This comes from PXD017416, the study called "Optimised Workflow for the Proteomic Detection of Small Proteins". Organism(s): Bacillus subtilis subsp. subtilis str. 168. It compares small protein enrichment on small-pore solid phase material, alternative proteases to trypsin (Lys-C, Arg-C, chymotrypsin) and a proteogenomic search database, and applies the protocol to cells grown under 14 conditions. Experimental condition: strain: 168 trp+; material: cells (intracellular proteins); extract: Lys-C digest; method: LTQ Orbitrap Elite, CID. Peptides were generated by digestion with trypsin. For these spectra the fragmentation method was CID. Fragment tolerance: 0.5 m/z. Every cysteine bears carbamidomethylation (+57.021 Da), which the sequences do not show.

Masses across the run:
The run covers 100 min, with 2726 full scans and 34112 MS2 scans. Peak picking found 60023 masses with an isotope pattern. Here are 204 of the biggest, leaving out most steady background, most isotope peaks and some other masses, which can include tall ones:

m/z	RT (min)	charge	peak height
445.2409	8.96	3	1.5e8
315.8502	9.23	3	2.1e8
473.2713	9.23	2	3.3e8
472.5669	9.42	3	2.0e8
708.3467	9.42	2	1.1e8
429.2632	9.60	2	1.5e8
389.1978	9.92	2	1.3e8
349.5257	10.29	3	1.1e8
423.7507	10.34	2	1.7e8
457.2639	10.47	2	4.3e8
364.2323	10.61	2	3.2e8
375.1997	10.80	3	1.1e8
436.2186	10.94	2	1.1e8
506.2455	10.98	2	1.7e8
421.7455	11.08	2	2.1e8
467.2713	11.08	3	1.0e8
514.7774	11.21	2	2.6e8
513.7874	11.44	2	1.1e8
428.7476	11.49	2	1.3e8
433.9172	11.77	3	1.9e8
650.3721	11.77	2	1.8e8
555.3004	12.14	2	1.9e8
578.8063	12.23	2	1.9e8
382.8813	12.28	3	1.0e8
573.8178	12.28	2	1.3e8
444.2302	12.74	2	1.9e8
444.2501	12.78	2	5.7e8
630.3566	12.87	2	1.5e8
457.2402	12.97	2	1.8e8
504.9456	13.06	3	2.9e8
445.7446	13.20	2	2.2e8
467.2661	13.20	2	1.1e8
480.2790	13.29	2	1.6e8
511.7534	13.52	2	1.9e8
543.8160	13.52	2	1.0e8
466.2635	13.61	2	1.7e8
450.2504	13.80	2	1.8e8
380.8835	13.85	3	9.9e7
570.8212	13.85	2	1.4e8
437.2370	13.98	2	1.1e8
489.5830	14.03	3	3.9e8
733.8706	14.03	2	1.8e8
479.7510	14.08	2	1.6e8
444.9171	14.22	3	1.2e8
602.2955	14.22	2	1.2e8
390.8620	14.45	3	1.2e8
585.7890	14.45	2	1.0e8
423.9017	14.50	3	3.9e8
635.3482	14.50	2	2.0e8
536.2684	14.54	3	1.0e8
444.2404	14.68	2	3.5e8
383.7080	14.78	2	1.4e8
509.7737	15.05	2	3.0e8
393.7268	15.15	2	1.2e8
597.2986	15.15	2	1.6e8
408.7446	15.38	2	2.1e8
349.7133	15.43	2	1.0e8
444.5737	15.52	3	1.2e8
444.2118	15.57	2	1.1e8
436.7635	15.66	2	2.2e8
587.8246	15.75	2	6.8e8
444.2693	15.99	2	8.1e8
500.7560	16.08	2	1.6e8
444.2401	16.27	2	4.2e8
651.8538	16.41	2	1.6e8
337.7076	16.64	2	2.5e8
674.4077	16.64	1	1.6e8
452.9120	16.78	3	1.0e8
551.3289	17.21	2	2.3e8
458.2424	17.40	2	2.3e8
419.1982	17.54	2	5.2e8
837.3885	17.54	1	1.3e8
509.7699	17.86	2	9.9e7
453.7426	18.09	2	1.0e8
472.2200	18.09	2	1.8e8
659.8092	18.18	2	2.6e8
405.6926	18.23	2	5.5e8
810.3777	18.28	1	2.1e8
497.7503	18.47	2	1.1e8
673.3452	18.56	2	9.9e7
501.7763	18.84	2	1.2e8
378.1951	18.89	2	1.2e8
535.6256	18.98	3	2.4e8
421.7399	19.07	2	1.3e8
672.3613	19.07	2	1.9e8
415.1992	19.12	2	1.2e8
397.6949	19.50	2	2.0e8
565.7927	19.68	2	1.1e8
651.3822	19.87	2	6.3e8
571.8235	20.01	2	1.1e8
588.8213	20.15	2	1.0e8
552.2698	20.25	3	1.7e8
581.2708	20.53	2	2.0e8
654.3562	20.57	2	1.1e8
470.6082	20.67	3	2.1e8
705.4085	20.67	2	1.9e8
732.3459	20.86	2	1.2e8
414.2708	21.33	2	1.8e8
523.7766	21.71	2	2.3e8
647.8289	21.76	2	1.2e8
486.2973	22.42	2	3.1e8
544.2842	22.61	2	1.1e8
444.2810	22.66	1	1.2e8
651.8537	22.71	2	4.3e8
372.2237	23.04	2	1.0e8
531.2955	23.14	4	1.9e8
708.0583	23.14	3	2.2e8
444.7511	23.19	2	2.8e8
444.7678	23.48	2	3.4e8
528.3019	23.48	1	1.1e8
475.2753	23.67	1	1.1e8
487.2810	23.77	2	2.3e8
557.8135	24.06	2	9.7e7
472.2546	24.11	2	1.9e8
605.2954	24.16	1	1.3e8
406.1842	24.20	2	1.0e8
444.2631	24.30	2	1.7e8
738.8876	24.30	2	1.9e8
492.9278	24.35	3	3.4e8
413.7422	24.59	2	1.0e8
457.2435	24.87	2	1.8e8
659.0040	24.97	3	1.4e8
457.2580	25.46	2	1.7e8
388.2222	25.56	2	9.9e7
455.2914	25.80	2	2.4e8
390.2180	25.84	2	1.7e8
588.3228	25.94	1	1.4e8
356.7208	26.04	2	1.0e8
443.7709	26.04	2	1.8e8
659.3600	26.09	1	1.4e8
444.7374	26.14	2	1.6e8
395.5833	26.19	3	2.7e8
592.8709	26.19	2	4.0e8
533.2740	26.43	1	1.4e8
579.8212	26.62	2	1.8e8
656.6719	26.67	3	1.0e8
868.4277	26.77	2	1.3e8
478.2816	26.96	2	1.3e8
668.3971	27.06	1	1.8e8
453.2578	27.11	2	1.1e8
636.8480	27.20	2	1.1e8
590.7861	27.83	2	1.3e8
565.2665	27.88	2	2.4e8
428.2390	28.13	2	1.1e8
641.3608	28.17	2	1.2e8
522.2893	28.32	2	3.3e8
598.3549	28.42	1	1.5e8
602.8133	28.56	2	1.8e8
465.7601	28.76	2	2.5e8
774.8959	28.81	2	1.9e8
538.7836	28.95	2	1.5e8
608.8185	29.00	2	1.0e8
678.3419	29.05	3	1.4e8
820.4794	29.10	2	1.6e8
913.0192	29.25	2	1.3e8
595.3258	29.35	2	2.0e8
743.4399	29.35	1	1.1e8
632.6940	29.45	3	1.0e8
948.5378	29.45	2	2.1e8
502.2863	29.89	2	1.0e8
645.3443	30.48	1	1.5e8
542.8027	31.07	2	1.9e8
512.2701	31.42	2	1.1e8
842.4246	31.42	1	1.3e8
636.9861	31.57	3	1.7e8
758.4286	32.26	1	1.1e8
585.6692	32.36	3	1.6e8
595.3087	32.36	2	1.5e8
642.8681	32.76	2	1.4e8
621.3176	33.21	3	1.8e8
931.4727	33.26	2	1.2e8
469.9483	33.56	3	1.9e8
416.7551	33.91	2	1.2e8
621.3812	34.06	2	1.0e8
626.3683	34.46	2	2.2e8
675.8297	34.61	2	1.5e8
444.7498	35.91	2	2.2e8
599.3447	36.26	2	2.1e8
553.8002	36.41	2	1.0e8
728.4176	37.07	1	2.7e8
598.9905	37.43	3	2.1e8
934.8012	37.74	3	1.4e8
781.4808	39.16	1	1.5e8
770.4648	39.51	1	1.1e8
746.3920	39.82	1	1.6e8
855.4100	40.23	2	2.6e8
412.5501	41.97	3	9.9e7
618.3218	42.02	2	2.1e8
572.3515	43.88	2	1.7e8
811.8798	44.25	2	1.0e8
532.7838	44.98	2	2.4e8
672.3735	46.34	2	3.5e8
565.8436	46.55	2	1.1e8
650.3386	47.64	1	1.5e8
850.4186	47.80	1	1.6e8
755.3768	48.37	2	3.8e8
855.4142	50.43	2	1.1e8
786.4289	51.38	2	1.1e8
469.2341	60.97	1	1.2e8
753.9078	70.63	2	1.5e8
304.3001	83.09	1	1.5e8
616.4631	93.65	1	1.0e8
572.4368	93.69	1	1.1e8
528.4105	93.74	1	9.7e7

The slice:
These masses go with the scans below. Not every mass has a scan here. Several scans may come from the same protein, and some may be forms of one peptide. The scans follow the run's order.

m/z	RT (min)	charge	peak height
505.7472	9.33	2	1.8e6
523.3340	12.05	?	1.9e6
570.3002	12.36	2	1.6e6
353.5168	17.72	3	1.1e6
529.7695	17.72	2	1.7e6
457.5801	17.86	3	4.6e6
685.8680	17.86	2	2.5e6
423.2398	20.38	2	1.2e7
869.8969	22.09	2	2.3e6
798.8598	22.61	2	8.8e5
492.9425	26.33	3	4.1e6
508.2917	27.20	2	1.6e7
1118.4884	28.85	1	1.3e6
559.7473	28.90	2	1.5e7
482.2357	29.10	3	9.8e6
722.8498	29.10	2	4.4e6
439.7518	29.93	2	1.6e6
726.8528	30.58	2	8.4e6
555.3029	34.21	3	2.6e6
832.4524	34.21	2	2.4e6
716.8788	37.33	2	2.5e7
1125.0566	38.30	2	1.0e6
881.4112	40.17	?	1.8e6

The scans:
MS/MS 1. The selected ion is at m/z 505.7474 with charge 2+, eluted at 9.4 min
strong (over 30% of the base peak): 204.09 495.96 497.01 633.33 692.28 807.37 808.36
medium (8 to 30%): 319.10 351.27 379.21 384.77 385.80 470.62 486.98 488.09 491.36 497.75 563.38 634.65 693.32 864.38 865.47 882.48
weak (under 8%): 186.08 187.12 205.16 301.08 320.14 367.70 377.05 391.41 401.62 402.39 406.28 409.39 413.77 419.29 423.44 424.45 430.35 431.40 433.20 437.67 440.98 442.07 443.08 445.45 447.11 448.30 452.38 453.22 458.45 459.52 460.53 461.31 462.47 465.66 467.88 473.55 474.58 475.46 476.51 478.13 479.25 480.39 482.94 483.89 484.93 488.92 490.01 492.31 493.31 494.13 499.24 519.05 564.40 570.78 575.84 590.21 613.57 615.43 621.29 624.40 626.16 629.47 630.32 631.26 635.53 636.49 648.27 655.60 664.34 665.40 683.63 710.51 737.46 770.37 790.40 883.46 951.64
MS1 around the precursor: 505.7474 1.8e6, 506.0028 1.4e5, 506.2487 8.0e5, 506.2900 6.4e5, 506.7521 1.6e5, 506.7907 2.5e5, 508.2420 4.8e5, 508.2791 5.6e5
Ranking:
1. RSFTAEDGK [99%]
From: Cell wall-associated protease (wprA, P54423)
Peak assignments: 186.08 (y2-H2O+), 204.09 (y2+), 319.10 (y3+), 497.01 (precursor-H2O++), 563.38 (b5+), 564.40 (b5+ isotope), 692.28 (b6+), 693.32 (b6+ isotope), 790.40 (b7-NH3+), 807.37 (b7+), 808.36 (b7+ isotope), 864.38 (b8+)

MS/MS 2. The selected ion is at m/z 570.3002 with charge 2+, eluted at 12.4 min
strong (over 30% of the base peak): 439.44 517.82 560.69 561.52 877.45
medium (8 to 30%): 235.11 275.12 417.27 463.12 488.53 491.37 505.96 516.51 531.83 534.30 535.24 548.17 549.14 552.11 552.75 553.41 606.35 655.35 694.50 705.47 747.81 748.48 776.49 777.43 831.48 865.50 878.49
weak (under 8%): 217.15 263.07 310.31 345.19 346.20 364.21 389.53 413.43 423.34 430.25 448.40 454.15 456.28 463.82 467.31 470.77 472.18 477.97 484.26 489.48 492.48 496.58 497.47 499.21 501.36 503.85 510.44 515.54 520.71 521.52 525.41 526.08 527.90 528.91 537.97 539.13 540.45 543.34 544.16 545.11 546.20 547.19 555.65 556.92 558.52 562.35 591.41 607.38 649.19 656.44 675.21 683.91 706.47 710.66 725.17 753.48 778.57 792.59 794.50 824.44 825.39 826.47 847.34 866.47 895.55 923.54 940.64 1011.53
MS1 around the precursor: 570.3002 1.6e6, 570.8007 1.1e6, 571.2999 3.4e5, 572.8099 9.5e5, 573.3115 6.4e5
Ranking:
1. YVTAVDTDKK [99%]
From: Cell wall-associated protease (wprA, P54423)
Peak assignments: 235.11 (a2+), 275.12 (y2+), 364.21 (b3+), 417.27 (b4-H2O+), 439.44 (y8++), 491.37 (y4+), 534.30 (b5+), 561.52 (precursor-H2O++), 606.35 (y5+), 607.38 (y5+ isotope), 705.47 (y6+), 706.47 (y6+ isotope), 776.49 (y7+), 865.50 (b8+), 866.47 (b8+ isotope), 877.45 (y8+), 878.49 (y8+ isotope)

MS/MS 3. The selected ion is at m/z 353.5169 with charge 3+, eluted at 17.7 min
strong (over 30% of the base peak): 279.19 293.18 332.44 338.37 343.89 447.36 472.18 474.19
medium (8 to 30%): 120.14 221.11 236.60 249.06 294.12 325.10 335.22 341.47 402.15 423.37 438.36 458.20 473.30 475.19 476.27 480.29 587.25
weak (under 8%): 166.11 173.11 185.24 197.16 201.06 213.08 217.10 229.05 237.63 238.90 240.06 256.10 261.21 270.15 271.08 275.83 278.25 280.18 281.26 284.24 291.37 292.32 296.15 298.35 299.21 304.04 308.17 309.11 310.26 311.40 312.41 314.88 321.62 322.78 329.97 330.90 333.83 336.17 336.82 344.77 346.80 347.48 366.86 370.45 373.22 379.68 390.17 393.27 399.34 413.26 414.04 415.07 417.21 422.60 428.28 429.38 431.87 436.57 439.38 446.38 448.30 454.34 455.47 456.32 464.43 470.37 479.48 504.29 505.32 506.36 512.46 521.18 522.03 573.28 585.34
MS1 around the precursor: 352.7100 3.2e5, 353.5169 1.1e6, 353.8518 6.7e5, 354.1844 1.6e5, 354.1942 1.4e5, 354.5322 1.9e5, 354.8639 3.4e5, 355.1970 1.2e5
Ranking:
1. VRTDLGHNF [99%]
From: Cell wall-associated protease (wprA, P54423)
Peak assignments: 120.14 (immonium F), 166.11 (y1+), 236.60 (b4++), 256.10 (b2+), 293.18 (b5++), 402.15 (y7++), 417.21 (y3+), 438.36 (b8-H2O++), 447.36 (b8++), 472.18 (b4+), 473.30 (b4+ isotope), 474.19 (y4+), 475.19 (y4+ isotope), 480.29 (y8++), 585.34 (b5+), 587.25 (y5+)

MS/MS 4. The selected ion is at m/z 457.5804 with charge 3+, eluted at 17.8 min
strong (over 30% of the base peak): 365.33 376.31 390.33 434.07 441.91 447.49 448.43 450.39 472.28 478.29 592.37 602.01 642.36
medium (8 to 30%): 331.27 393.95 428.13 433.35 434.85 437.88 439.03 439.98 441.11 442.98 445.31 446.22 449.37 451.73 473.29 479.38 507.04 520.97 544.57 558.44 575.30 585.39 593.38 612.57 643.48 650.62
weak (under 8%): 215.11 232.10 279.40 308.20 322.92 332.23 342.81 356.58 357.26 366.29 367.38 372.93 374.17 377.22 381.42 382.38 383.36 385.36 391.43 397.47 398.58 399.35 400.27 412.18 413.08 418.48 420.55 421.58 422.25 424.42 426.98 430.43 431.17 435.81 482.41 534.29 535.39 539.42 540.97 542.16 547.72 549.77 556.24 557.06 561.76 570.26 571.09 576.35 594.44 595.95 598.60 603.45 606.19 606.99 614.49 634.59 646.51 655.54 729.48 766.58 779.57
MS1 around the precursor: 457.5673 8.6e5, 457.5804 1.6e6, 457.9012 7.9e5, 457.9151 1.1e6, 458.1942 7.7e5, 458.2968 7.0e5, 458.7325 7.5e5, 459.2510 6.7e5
Compared with scan 3, this peptide measures about 312.19 Da heavier. Shared peaks include that scan's b4+, b5+ and b8++. Shifted by that mass, divided by the ion's charge: that scan's y1+ to 478.29 (y4+ here), y3+ to 729.48 (y6+ here), y7++ to 558.44 (y10++ here).
Ranking:
1. VRTDLGHNFVGR [99%]
From: Cell wall-associated protease (wprA, P54423)
Peak assignments: 232.10 (y2+), 331.27 (y3+), 357.26 (b3+), 365.33 (y6++), 390.33 (b7++), 393.95 (y7++), 447.49 (b8++), 450.39 (y8++), 451.73 (precursor-H2O+++), 472.28 (b4+), 473.29 (b4+ isotope), 478.29 (y4+), 479.38 (y4+ isotope), 520.97 (b9++), 558.44 (y10++), 575.30 (y5-NH3+), 576.35 (y5-NH3+ isotope), 585.39 (b5+), 592.37 (y5+), 593.38 (y5+ isotope), 642.36 (b6+), 643.48 (b6+ isotope), 729.48 (y6+)

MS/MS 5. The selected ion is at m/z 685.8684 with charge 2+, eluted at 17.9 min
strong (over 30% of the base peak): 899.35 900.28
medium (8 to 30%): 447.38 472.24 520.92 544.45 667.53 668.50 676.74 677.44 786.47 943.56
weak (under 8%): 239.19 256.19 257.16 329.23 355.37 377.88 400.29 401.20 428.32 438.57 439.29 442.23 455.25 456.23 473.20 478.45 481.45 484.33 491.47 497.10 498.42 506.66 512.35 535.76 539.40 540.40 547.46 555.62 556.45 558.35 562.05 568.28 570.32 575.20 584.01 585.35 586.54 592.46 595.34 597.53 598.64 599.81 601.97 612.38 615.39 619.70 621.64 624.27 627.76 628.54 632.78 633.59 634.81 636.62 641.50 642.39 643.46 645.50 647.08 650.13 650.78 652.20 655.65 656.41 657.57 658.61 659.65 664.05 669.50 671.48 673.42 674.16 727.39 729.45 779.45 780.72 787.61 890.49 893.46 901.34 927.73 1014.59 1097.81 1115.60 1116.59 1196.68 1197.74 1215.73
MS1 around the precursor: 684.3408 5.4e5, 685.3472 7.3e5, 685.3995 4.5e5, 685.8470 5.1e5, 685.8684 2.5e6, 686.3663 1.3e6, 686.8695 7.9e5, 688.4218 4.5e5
The same neutral mass as scan 4, at another charge and at about the same time. The peaks in common include scan 4's b4+, b5+, b6+, b8++, b9++, y5+ and y6+.
Ranking:
1. VRTDLGHNFVGR [99%]
From: Cell wall-associated protease (wprA, P54423)
Peak assignments: 239.19 (b2-NH3+), 256.19 (b2+), 447.38 (b8++), 455.25 (b4-NH3+), 472.24 (b4+), 473.20 (b4+ isotope), 520.92 (b9++), 568.28 (b5-NH3+), 585.35 (b5+), 592.46 (y5+), 624.27 (b6-H2O+), 642.39 (b6+), 643.46 (b6+ isotope), 676.74 (precursor-H2O++), 729.45 (y6+), 779.45 (b7+), 786.47 (y7+), 787.61 (y7+ isotope), 893.46 (b8+), 899.35 (y8+), 900.28 (y8+ isotope), 1014.59 (y9+), 1115.60 (y10+), 1116.59 (y10+ isotope), 1196.68 (b11+)

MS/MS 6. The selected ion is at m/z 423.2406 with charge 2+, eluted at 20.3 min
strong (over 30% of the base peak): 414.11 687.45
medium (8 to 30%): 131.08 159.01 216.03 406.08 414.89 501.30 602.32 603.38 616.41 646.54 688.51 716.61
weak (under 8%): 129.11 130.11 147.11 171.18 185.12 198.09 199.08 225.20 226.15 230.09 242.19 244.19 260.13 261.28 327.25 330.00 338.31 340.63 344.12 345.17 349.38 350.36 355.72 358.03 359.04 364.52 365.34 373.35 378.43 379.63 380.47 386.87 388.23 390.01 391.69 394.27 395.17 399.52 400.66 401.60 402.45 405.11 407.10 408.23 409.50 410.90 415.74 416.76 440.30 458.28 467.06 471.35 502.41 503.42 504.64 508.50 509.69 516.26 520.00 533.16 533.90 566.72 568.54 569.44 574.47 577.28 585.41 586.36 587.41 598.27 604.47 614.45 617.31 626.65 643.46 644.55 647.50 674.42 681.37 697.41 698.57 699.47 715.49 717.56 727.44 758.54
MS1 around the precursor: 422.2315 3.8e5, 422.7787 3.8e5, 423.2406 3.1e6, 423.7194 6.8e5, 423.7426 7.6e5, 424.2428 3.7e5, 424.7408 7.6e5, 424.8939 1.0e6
Ranking:
1. SAADLQLK [50%]
2. SAADIQLK [50%]
From: Cell wall-associated protease (wprA, P54423)
Peak assignments, taking the likeliest candidate: 131.08 (a2+), 147.11 (y1+), 159.01 (b2+), 230.09 (b3+), 260.13 (y2+), 345.17 (b4+), 388.23 (y3+), 414.11 (precursor-H2O++), 458.28 (b5+), 501.30 (y4+), 502.41 (y4+ isotope), 586.36 (b6+), 616.41 (y5+), 617.31 (y5+ isotope), 681.37 (b7-H2O+), 687.45 (y6+), 688.51 (y6+ isotope), 699.47 (b7+), 758.54 (y7+)

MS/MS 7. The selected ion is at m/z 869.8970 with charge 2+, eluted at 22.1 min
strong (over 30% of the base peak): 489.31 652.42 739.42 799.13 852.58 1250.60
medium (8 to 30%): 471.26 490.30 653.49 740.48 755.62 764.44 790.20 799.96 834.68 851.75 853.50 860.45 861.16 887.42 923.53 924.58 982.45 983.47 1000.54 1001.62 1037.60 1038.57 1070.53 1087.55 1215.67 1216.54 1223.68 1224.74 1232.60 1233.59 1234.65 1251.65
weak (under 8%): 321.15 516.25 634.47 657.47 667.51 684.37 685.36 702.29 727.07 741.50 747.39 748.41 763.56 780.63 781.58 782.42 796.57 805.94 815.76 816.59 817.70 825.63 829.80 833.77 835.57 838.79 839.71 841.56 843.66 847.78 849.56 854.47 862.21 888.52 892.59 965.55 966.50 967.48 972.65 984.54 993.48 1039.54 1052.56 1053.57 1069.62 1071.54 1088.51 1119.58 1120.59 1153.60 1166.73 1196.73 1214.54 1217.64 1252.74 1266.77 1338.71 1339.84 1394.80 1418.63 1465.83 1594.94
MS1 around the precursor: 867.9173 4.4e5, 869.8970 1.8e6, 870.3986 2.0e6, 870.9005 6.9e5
Ranking:
1. AASGNDGENALSYPASSK [99%]
From: Cell wall-associated protease (wprA, P54423)
Peak assignments: 321.15 (y3+), 471.26 (y5-H2O+), 489.31 (y5+), 490.30 (y5+ isotope), 516.25 (b6+), 634.47 (y6-H2O+), 652.42 (y6+), 653.49 (y6+ isotope), 684.37 (b8-H2O+), 685.36 (b8-NH3+), 702.29 (b8+), 739.42 (y7+), 740.48 (y7+ isotope), 755.62 (y15++), 799.13 (y16++), 834.68 (y17++), 852.58 (y8+), 853.50 (y8+ isotope), 861.16 (precursor-H2O++), 887.42 (b10+), 888.52 (b10+ isotope), 923.53 (y9+), 924.58 (y9+ isotope), 982.45 (b11-H2O+), 983.47 (b11-NH3+), 984.54 (b11-NH3+ isotope), 1000.54 (b11+), 1001.62 (b11+ isotope), 1037.60 (y10+), 1038.57 (y10+ isotope), 1069.62 (b12-H2O+), 1070.53 (b12-NH3+), 1071.54 (b12-NH3+ isotope), 1087.55 (b12+), 1088.51 (b12+ isotope), 1166.73 (y11+), 1223.68 (y12+), 1224.74 (y12+ isotope), 1232.60 (b13-H2O+), 1250.60 (b13+), 1251.65 (b13+ isotope), 1338.71 (y13+), 1339.84 (y13+ isotope), 1418.63 (b15+)

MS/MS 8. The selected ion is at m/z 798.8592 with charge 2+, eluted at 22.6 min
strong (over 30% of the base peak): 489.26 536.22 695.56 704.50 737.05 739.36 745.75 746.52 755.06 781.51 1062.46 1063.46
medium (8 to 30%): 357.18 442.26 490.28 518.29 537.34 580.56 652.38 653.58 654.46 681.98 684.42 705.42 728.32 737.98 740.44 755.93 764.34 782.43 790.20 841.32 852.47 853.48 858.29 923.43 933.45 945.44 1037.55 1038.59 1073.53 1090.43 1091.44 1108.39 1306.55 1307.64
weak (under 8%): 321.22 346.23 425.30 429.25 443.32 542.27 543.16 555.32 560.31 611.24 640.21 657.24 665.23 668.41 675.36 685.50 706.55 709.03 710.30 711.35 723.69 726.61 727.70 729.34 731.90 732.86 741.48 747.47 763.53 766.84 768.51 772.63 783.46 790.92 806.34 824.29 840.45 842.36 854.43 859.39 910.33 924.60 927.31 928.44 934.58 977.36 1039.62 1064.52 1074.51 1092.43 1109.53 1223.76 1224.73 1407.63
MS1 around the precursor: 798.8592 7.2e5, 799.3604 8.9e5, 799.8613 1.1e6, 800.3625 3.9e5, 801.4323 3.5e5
Relative to scan 7, this peptide measures about 142.08 Da lighter. Shared peaks include that scan's y3+, y5+, y6+, y7+, y8+, y9+ and y10+. Shifted by that mass: that scan's b8+ to 560.31 (b6+ here), b11+ to 858.29 (b9+ here), b12+ to 945.44 (b10+ here), b13+ to 1108.39 (b11+ here).
Ranking:
1. SGNDGENALSYPASSK [99%]
From: Cell wall-associated protease (wprA, P54423)
Peak assignments: 321.22 (y3+), 346.23 (a4+), 357.18 (b4-NH3+), 489.26 (y5+), 490.28 (y5+ isotope), 542.27 (b6-H2O+), 543.16 (b6-NH3+), 560.31 (b6+), 652.38 (y6+), 657.24 (b7-NH3+), 728.32 (b8-NH3+), 739.36 (y7+), 740.44 (y7+ isotope), 746.52 (y15-H2O++), 841.32 (b9-NH3+), 842.36 (b9-NH3+ isotope), 852.47 (y8+), 853.48 (y8+ isotope), 858.29 (b9+), 859.39 (b9+ isotope), 923.43 (y9+), 924.60 (y9+ isotope), 927.31 (b10-H2O+), 928.44 (b10-NH3+), 945.44 (b10+), 1037.55 (y10+), 1038.59 (y10+ isotope), 1090.43 (b11-H2O+), 1108.39 (b11+), 1109.53 (b11+ isotope)

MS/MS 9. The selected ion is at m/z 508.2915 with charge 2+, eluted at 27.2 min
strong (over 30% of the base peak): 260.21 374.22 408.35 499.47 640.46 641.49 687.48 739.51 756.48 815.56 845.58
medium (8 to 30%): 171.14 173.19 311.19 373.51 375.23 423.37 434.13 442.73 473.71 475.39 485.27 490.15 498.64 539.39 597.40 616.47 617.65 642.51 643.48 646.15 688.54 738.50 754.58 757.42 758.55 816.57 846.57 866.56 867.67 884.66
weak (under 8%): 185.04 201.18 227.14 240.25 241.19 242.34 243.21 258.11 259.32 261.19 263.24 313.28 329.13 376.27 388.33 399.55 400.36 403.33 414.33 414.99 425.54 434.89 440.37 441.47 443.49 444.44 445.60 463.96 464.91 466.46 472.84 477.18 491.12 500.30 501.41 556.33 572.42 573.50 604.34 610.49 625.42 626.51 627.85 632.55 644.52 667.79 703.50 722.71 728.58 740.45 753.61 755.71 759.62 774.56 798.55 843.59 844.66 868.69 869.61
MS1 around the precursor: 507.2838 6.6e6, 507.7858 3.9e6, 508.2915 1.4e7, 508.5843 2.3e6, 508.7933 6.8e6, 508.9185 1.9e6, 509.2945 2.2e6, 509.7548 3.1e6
Ranking:
1. AVSAADLQLK [70%]
2. AVSAADIQLK [30%]
From: Cell wall-associated protease (wprA, P54423)
Peak assignments, taking the likeliest candidate: 171.14 (b2+), 240.25 (b3-H2O+), 243.21 (y2-NH3+), 260.21 (y2+), 311.19 (b4-H2O+), 388.33 (y3+), 400.36 (b5+), 423.37 (y8++), 499.47 (precursor-H2O++), 501.41 (y4+), 610.49 (b7-H2O+), 616.47 (y5+), 687.48 (y6+), 688.54 (y6+ isotope), 738.50 (b8-H2O+), 756.48 (b8+), 757.42 (b8+ isotope), 758.55 (y7+), 759.62 (y7+ isotope), 845.58 (y8+), 846.57 (y8+ isotope), 869.61 (b9+)

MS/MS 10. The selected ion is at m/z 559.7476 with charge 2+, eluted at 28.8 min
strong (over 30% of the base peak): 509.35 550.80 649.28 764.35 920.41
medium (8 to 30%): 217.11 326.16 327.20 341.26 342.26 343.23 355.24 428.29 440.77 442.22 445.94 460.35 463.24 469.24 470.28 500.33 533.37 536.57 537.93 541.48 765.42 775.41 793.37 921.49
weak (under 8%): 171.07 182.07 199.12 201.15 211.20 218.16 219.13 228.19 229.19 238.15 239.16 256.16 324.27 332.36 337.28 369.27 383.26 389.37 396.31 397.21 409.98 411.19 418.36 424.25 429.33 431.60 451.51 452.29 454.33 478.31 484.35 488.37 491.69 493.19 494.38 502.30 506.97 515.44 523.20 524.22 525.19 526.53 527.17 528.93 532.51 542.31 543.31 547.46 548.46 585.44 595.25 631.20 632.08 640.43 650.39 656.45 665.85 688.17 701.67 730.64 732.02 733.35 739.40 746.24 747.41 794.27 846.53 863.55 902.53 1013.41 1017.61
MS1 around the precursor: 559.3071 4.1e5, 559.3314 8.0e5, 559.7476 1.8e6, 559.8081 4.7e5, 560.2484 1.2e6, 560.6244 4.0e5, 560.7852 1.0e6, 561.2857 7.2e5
Ranking:
1. TPGVDWHSGY [99%]
From: Cell wall-associated protease (wprA, P54423)
Peak assignments: 171.07 (a2+), 182.07 (y1+), 199.12 (b2+), 228.19 (a3+), 238.15 (b3-H2O+), 256.16 (b3+), 326.16 (y3+), 327.20 (a4+), 337.28 (b4-H2O+), 355.24 (b4+), 440.77 (b8++), 442.22 (a5+), 452.29 (b5-H2O+), 463.24 (y4+), 469.24 (b9++), 470.28 (b5+), 500.33 (y9-H2O++), 509.35 (y9++), 550.80 (precursor-H2O++), 649.28 (y5+), 650.39 (y5+ isotope), 764.35 (y6+), 765.42 (y6+ isotope), 775.41 (b7-H2O+), 793.37 (b7+), 794.27 (b7+ isotope), 920.41 (y8+), 921.49 (y8+ isotope)

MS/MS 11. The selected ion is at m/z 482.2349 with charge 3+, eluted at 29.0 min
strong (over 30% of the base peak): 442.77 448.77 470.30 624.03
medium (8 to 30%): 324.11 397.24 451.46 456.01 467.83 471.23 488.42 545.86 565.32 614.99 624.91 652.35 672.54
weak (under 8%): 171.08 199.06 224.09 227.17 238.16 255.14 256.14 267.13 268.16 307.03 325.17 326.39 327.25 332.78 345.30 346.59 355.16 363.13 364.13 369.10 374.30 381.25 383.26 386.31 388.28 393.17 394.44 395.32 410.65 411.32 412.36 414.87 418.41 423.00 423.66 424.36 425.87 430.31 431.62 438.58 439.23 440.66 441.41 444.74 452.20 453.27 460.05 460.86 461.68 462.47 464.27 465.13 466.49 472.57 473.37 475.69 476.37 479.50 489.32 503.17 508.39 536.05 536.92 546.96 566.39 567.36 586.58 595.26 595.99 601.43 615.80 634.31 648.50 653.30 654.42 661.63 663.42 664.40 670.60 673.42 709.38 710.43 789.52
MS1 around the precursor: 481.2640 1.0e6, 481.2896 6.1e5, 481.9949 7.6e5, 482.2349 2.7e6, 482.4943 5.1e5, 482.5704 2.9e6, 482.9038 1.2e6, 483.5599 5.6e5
Relative to scan 10, this peptide measures about 326.20 Da heavier. Recurring here: that scan's b2+, b4+ and b5+. Moved by the same mass, divided by the ion's charge: scan 10's y3+ to 652.35 (y6+ here), y9++ to 672.54 (y12++ here).
Ranking:
1. TPGVDWHSGYGRL [99%]
From: Cell wall-associated protease (wprA, P54423)
Peak assignments: 171.08 (a2+), 199.06 (b2+), 355.16 (b4+), 395.32 (y7++), 397.24 (b7++ or y10+++), 442.77 (y12-H2O+++), 448.77 (y12+++), 452.20 (b5-H2O+), 453.27 (b5-H2O+ isotope), 470.30 (b5+), 471.23 (b5+ isotope), 488.42 (y8++), 545.86 (y9++), 565.32 (y5+), 566.39 (y5+ isotope), 595.26 (y10++), 614.99 (y11-H2O++), 624.03 (y11++), 652.35 (y6+), 653.30 (y6+ isotope), 672.54 (y12++)

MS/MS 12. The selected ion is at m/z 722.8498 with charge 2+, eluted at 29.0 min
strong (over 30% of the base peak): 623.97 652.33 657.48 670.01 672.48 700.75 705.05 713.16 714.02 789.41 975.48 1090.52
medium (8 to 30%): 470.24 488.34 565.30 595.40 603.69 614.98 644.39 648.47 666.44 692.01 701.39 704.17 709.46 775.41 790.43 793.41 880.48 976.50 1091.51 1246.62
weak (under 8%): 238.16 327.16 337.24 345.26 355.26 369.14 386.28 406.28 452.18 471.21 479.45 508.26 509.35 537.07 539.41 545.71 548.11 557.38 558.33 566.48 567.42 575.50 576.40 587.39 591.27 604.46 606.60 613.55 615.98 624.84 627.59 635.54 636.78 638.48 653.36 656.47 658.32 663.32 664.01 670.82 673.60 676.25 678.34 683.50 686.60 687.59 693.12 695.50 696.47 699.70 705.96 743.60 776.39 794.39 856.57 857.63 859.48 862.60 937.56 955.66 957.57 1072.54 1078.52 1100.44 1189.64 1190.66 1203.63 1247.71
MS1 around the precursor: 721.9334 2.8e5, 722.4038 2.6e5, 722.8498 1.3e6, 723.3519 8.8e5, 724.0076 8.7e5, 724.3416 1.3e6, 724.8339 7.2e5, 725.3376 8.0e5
The same neutral mass as scan 11, at another charge and at about the same time. Shared peaks include scan 11's b4+, b5+, y5+, y6+, y8++, y10++, y11++ and y12++.
Ranking:
1. TPGVDWHSGYGRL [99%]
From: Cell wall-associated protease (wprA, P54423)
Peak assignments: 238.16 (b3-H2O+), 337.24 (b4-H2O+), 345.26 (y3+), 355.26 (b4+), 452.18 (b5-H2O+), 470.24 (b5+), 471.21 (b5+ isotope), 488.34 (y8++), 508.26 (y4+), 565.30 (y5+), 566.48 (y5+ isotope), 595.40 (y10++), 614.98 (y11-H2O++), 623.97 (y11++), 648.47 (b12-H2O++), 652.33 (y6+), 653.36 (y6+ isotope), 657.48 (b12++), 672.48 (y12++), 714.02 (precursor-H2O++), 775.41 (b7-H2O+), 776.39 (b7-H2O+ isotope), 789.41 (y7+), 790.43 (y7+ isotope), 793.41 (b7+), 794.39 (b7+ isotope), 880.48 (b8+), 937.56 (b9+), 957.57 (y8-H2O+), 975.48 (y8+), 976.50 (y8+ isotope), 1090.52 (y9+), 1091.51 (y9+ isotope), 1100.44 (b10+), 1189.64 (y10+), 1190.66 (y10+ isotope), 1246.62 (y11+), 1247.71 (y11+ isotope)

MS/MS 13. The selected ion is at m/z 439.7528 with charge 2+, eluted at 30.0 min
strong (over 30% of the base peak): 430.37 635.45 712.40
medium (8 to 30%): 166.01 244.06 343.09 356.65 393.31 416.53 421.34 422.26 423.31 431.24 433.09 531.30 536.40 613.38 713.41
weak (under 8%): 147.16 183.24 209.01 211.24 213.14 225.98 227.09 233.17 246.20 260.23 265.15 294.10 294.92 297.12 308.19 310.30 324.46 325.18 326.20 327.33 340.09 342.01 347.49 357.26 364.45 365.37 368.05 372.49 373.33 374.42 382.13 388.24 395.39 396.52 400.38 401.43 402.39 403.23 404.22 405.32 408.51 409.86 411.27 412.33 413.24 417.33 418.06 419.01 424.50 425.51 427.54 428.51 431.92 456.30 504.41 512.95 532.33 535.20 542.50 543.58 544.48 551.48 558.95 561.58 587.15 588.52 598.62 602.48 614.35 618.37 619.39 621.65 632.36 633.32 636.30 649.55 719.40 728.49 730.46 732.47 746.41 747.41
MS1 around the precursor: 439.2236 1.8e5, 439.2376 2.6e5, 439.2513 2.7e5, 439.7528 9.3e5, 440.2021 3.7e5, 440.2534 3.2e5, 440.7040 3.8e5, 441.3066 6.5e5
Ranking:
1. DQVLYLK [99%]
From: Cell wall-associated protease (wprA, P54423)
Peak assignments: 147.16 (y1+), 227.09 (b2-NH3+), 244.06 (b2+), 260.23 (y2+), 325.18 (b3-H2O+), 343.09 (b3+), 405.32 (y3-H2O+), 423.31 (y3+), 424.50 (y3+ isotope), 430.37 (precursor-H2O++), 456.30 (b4+), 536.40 (y4+), 618.37 (y5-NH3+), 635.45 (y5+), 636.30 (y5+ isotope), 732.47 (b6+)

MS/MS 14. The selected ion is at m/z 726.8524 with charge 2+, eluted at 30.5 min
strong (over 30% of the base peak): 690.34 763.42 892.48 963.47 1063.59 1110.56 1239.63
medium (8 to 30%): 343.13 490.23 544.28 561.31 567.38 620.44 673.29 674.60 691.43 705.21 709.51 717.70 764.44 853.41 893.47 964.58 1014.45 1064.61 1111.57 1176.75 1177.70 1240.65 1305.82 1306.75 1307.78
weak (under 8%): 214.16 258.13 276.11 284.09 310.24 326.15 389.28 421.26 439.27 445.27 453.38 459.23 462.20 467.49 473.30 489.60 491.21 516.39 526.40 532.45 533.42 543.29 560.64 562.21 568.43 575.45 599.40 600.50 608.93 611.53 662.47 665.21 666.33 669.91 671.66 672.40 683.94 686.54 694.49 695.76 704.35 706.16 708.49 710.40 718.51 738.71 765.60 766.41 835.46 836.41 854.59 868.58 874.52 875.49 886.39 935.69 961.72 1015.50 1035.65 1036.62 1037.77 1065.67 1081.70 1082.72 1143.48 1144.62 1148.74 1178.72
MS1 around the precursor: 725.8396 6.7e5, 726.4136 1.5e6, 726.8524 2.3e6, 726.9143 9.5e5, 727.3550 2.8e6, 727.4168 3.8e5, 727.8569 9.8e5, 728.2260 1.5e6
Ranking:
1. NVEFAEPVQEYK [99%]
From: Cell wall-associated protease (wprA, P54423)
Peak assignments: 214.16 (b2+), 310.24 (y2+), 326.15 (b3-NH3+), 343.13 (b3+), 421.26 (y3-H2O+), 439.27 (y3+), 462.20 (a4+), 490.23 (b4+), 491.21 (b4+ isotope), 543.29 (b5-H2O+), 544.28 (b5-NH3+), 561.31 (b5+), 562.21 (b5+ isotope), 567.38 (y4+), 568.43 (y4+ isotope), 620.44 (y10++), 666.33 (y5+), 672.40 (b6-H2O+), 673.29 (b6-NH3+), 690.34 (b6+), 691.43 (b6+ isotope), 717.70 (precursor-H2O++), 763.42 (y6+), 764.44 (y6+ isotope), 874.52 (y7-H2O+), 886.39 (b8+), 892.48 (y7+), 893.47 (y7+ isotope), 963.47 (y8+), 964.58 (y8+ isotope), 1014.45 (b9+), 1015.50 (b9+ isotope), 1110.56 (y9+), 1111.57 (y9+ isotope), 1143.48 (b10+), 1144.62 (b10+ isotope), 1239.63 (y10+), 1240.65 (y10+ isotope), 1306.75 (b11+), 1307.78 (b11+ isotope)

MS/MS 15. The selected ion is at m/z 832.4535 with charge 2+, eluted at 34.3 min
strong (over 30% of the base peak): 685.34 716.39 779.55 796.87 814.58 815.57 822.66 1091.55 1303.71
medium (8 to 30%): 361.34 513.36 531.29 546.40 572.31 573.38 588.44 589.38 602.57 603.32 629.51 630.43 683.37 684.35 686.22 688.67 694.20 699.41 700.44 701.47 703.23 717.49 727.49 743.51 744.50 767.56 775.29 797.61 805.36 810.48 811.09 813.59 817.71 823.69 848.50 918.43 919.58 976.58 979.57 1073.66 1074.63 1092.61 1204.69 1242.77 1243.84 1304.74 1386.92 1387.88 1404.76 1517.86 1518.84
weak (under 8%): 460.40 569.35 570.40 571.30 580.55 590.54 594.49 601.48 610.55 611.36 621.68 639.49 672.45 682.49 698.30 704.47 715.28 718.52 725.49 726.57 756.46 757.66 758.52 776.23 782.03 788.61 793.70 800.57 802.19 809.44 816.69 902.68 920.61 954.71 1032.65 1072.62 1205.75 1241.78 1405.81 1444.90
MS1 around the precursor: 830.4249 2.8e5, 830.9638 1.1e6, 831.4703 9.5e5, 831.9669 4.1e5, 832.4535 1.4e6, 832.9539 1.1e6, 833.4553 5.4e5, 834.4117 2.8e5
Ranking:
1. TARNEIYQDLVTLK [99%]
From: Cell wall-associated protease (wprA, P54423)
Peak assignments: 361.34 (y3+), 460.40 (y4+), 572.31 (b5+), 573.38 (y5+), 611.36 (y10++), 685.34 (b6+), 686.22 (b6+ isotope), 782.03 (y13++), 848.50 (b7+), 976.58 (b8+), 979.57 (y8+), 1091.55 (b9+), 1092.61 (y9+), 1204.69 (b10+ or y10-NH3+), 1303.71 (b11+), 1304.74 (b11+ isotope), 1404.76 (b12+), 1405.81 (b12+ isotope), 1517.86 (b13+), 1518.84 (b13+ isotope)

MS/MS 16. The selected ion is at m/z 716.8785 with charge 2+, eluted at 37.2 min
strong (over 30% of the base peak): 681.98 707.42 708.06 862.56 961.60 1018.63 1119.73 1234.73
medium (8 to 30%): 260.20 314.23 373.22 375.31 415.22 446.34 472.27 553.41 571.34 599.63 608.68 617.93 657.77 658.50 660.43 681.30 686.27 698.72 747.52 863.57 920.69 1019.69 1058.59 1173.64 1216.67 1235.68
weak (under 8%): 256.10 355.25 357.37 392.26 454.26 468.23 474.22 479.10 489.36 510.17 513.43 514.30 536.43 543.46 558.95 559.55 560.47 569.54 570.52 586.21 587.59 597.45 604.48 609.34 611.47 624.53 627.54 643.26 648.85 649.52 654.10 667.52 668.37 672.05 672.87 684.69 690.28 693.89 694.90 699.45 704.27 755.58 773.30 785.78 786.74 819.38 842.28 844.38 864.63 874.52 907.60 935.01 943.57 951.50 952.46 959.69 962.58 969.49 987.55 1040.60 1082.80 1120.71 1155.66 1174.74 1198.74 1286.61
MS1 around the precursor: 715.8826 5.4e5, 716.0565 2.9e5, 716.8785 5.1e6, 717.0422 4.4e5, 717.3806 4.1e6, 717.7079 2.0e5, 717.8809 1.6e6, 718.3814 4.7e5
Ranking:
1. VVDTGVDSTLADLK [99%]
From: Cell wall-associated protease (wprA, P54423)
Peak assignments: 260.20 (y2+), 314.23 (b3+), 357.37 (y3-H2O+), 375.31 (y3+), 415.22 (b4+), 446.34 (y4+), 454.26 (b5-H2O+), 472.27 (b5+), 543.46 (a6+), 553.41 (b6-H2O+), 559.55 (y5+), 571.34 (b6+), 617.93 (y12++), 658.50 (y13-H2O++ or a7+), 660.43 (y6+), 686.27 (b7+), 708.06 (precursor-H2O++), 747.52 (y7+), 862.56 (y8+), 863.57 (y8+ isotope), 874.52 (b9+), 943.57 (y9-H2O+), 961.60 (y9+), 962.58 (y9+ isotope), 969.49 (b10-H2O+), 987.55 (b10+), 1018.63 (y10+), 1019.69 (y10+ isotope), 1040.60 (b11-H2O+), 1058.59 (b11+), 1119.73 (y11+), 1120.71 (y11+ isotope), 1155.66 (b12-H2O+), 1173.64 (b12+), 1174.74 (b12+ isotope), 1216.67 (y12-H2O+), 1234.73 (y12+), 1235.68 (y12+ isotope)

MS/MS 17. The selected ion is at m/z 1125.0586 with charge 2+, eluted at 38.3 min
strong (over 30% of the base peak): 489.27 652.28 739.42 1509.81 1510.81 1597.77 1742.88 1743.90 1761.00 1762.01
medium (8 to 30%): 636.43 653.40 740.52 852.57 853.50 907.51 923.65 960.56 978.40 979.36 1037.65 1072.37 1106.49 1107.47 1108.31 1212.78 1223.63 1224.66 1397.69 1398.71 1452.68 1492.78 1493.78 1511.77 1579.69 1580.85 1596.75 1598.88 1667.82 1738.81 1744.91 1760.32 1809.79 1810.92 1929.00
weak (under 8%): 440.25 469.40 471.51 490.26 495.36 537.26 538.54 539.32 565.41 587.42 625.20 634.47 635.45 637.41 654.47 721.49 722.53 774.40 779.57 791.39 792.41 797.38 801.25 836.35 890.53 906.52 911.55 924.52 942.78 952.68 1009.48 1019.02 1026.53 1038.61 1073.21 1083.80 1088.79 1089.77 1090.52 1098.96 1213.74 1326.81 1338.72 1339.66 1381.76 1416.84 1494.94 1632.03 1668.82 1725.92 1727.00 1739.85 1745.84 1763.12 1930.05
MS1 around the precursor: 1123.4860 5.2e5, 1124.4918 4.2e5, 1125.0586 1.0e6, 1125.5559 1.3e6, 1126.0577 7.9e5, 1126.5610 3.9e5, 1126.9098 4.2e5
Against scan 7, the neutral mass is about 510.32 Da heavier. Recurring here: scan 7's y5+, y6+, y7+, y8+, y9+, y10+, y12+ and y13+. Shifted by that mass: scan 7's b6+ to 1026.53 (b11+ here), b8+ to 1212.78 (b13+ here), b10+ to 1397.69 (b15+ here), b11+ to 1510.81 (b16+ here), b12+ to 1597.77 (b17+ here).
Ranking:
1. NVLIAAASGNDGENALSYPASSK [99%]
From: Cell wall-associated protease (wprA, P54423)
Peak assignments: 440.25 (b4+), 489.27 (y5+), 490.26 (y5+ isotope), 565.41 (b6-NH3+), 634.47 (y6-H2O+), 636.43 (b7-NH3+), 637.41 (b7-NH3+ isotope), 652.28 (y6+), 721.49 (y7-H2O+), 739.42 (y7+), 779.57 (b9-H2O+), 797.38 (b9+), 852.57 (y8+), 853.50 (y8+ isotope), 906.52 (y9-NH3+), 911.55 (b10+), 923.65 (y9+), 924.52 (y9+ isotope), 1026.53 (b11+), 1037.65 (y10+), 1038.61 (y10+ isotope), 1212.78 (b13+), 1213.74 (b13+ isotope), 1223.63 (y12+), 1224.66 (y12+ isotope), 1326.81 (b14+), 1338.72 (y13+), 1339.66 (y13+ isotope), 1397.69 (b15+), 1398.71 (b15+ isotope), 1452.68 (y14+), 1492.78 (b16-H2O+ or y15-NH3+), 1509.81 (y15+), 1510.81 (b16+), 1511.77 (b16+ isotope), 1579.69 (b17-H2O+ or y16-NH3+), 1596.75 (y16+), 1597.77 (b17+), 1598.88 (b17+ isotope), 1667.82 (y17+), 1668.82 (y17+ isotope), 1738.81 (y18+), 1739.85 (y18+ isotope), 1742.88 (b18-H2O+), 1743.90 (b18-NH3+), 1744.91 (b18-NH3+ isotope), 1761.00 (b18+), 1762.01 (b18+ isotope), 1809.79 (y19+), 1810.92 (y19+ isotope), 1929.00 (b20+), 1930.05 (b20+ isotope)

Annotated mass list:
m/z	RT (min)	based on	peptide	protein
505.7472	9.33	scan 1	RSFTAEDGK	wprA
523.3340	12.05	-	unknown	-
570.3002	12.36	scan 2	YVTAVDTDKK	wprA
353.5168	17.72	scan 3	VRTDLGHNF	wprA
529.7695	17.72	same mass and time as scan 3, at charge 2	VRTDLGHNF	wprA
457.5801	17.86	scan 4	VRTDLGHNFVGR	wprA
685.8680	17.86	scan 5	VRTDLGHNFVGR	wprA
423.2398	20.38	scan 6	SAADLQLK (I or L uncertain)	wprA
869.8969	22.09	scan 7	AASGNDGENALSYPASSK	wprA
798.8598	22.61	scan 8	SGNDGENALSYPASSK	wprA
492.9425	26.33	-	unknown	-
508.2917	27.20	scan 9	AVSAADLQLK (I or L uncertain)	wprA
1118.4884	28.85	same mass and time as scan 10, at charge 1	TPGVDWHSGY	wprA
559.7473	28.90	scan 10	TPGVDWHSGY	wprA
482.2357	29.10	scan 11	TPGVDWHSGYGRL	wprA
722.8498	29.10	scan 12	TPGVDWHSGYGRL	wprA
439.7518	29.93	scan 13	DQVLYLK	wprA
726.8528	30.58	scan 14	NVEFAEPVQEYK	wprA
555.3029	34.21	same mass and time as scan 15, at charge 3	TARNEIYQDLVTLK	wprA
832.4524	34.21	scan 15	TARNEIYQDLVTLK	wprA
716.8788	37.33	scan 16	VVDTGVDSTLADLK	wprA
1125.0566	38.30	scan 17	NVLIAAASGNDGENALSYPASSK	wprA
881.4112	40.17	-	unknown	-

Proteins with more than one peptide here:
- Scans 1, 2, 3, 4, 5, 6, 7, 8, 9, 10, 11, 12, 13, 14, 15, 16 and 17: 15 peptides of Cell wall-associated protease (wprA, P54423). These scans cover residues 106-114, 229-242, 400-411, 460-473, 476-487, 579-601, 711-723, 728-737, 788-794 and 874-883 of its 894 residues.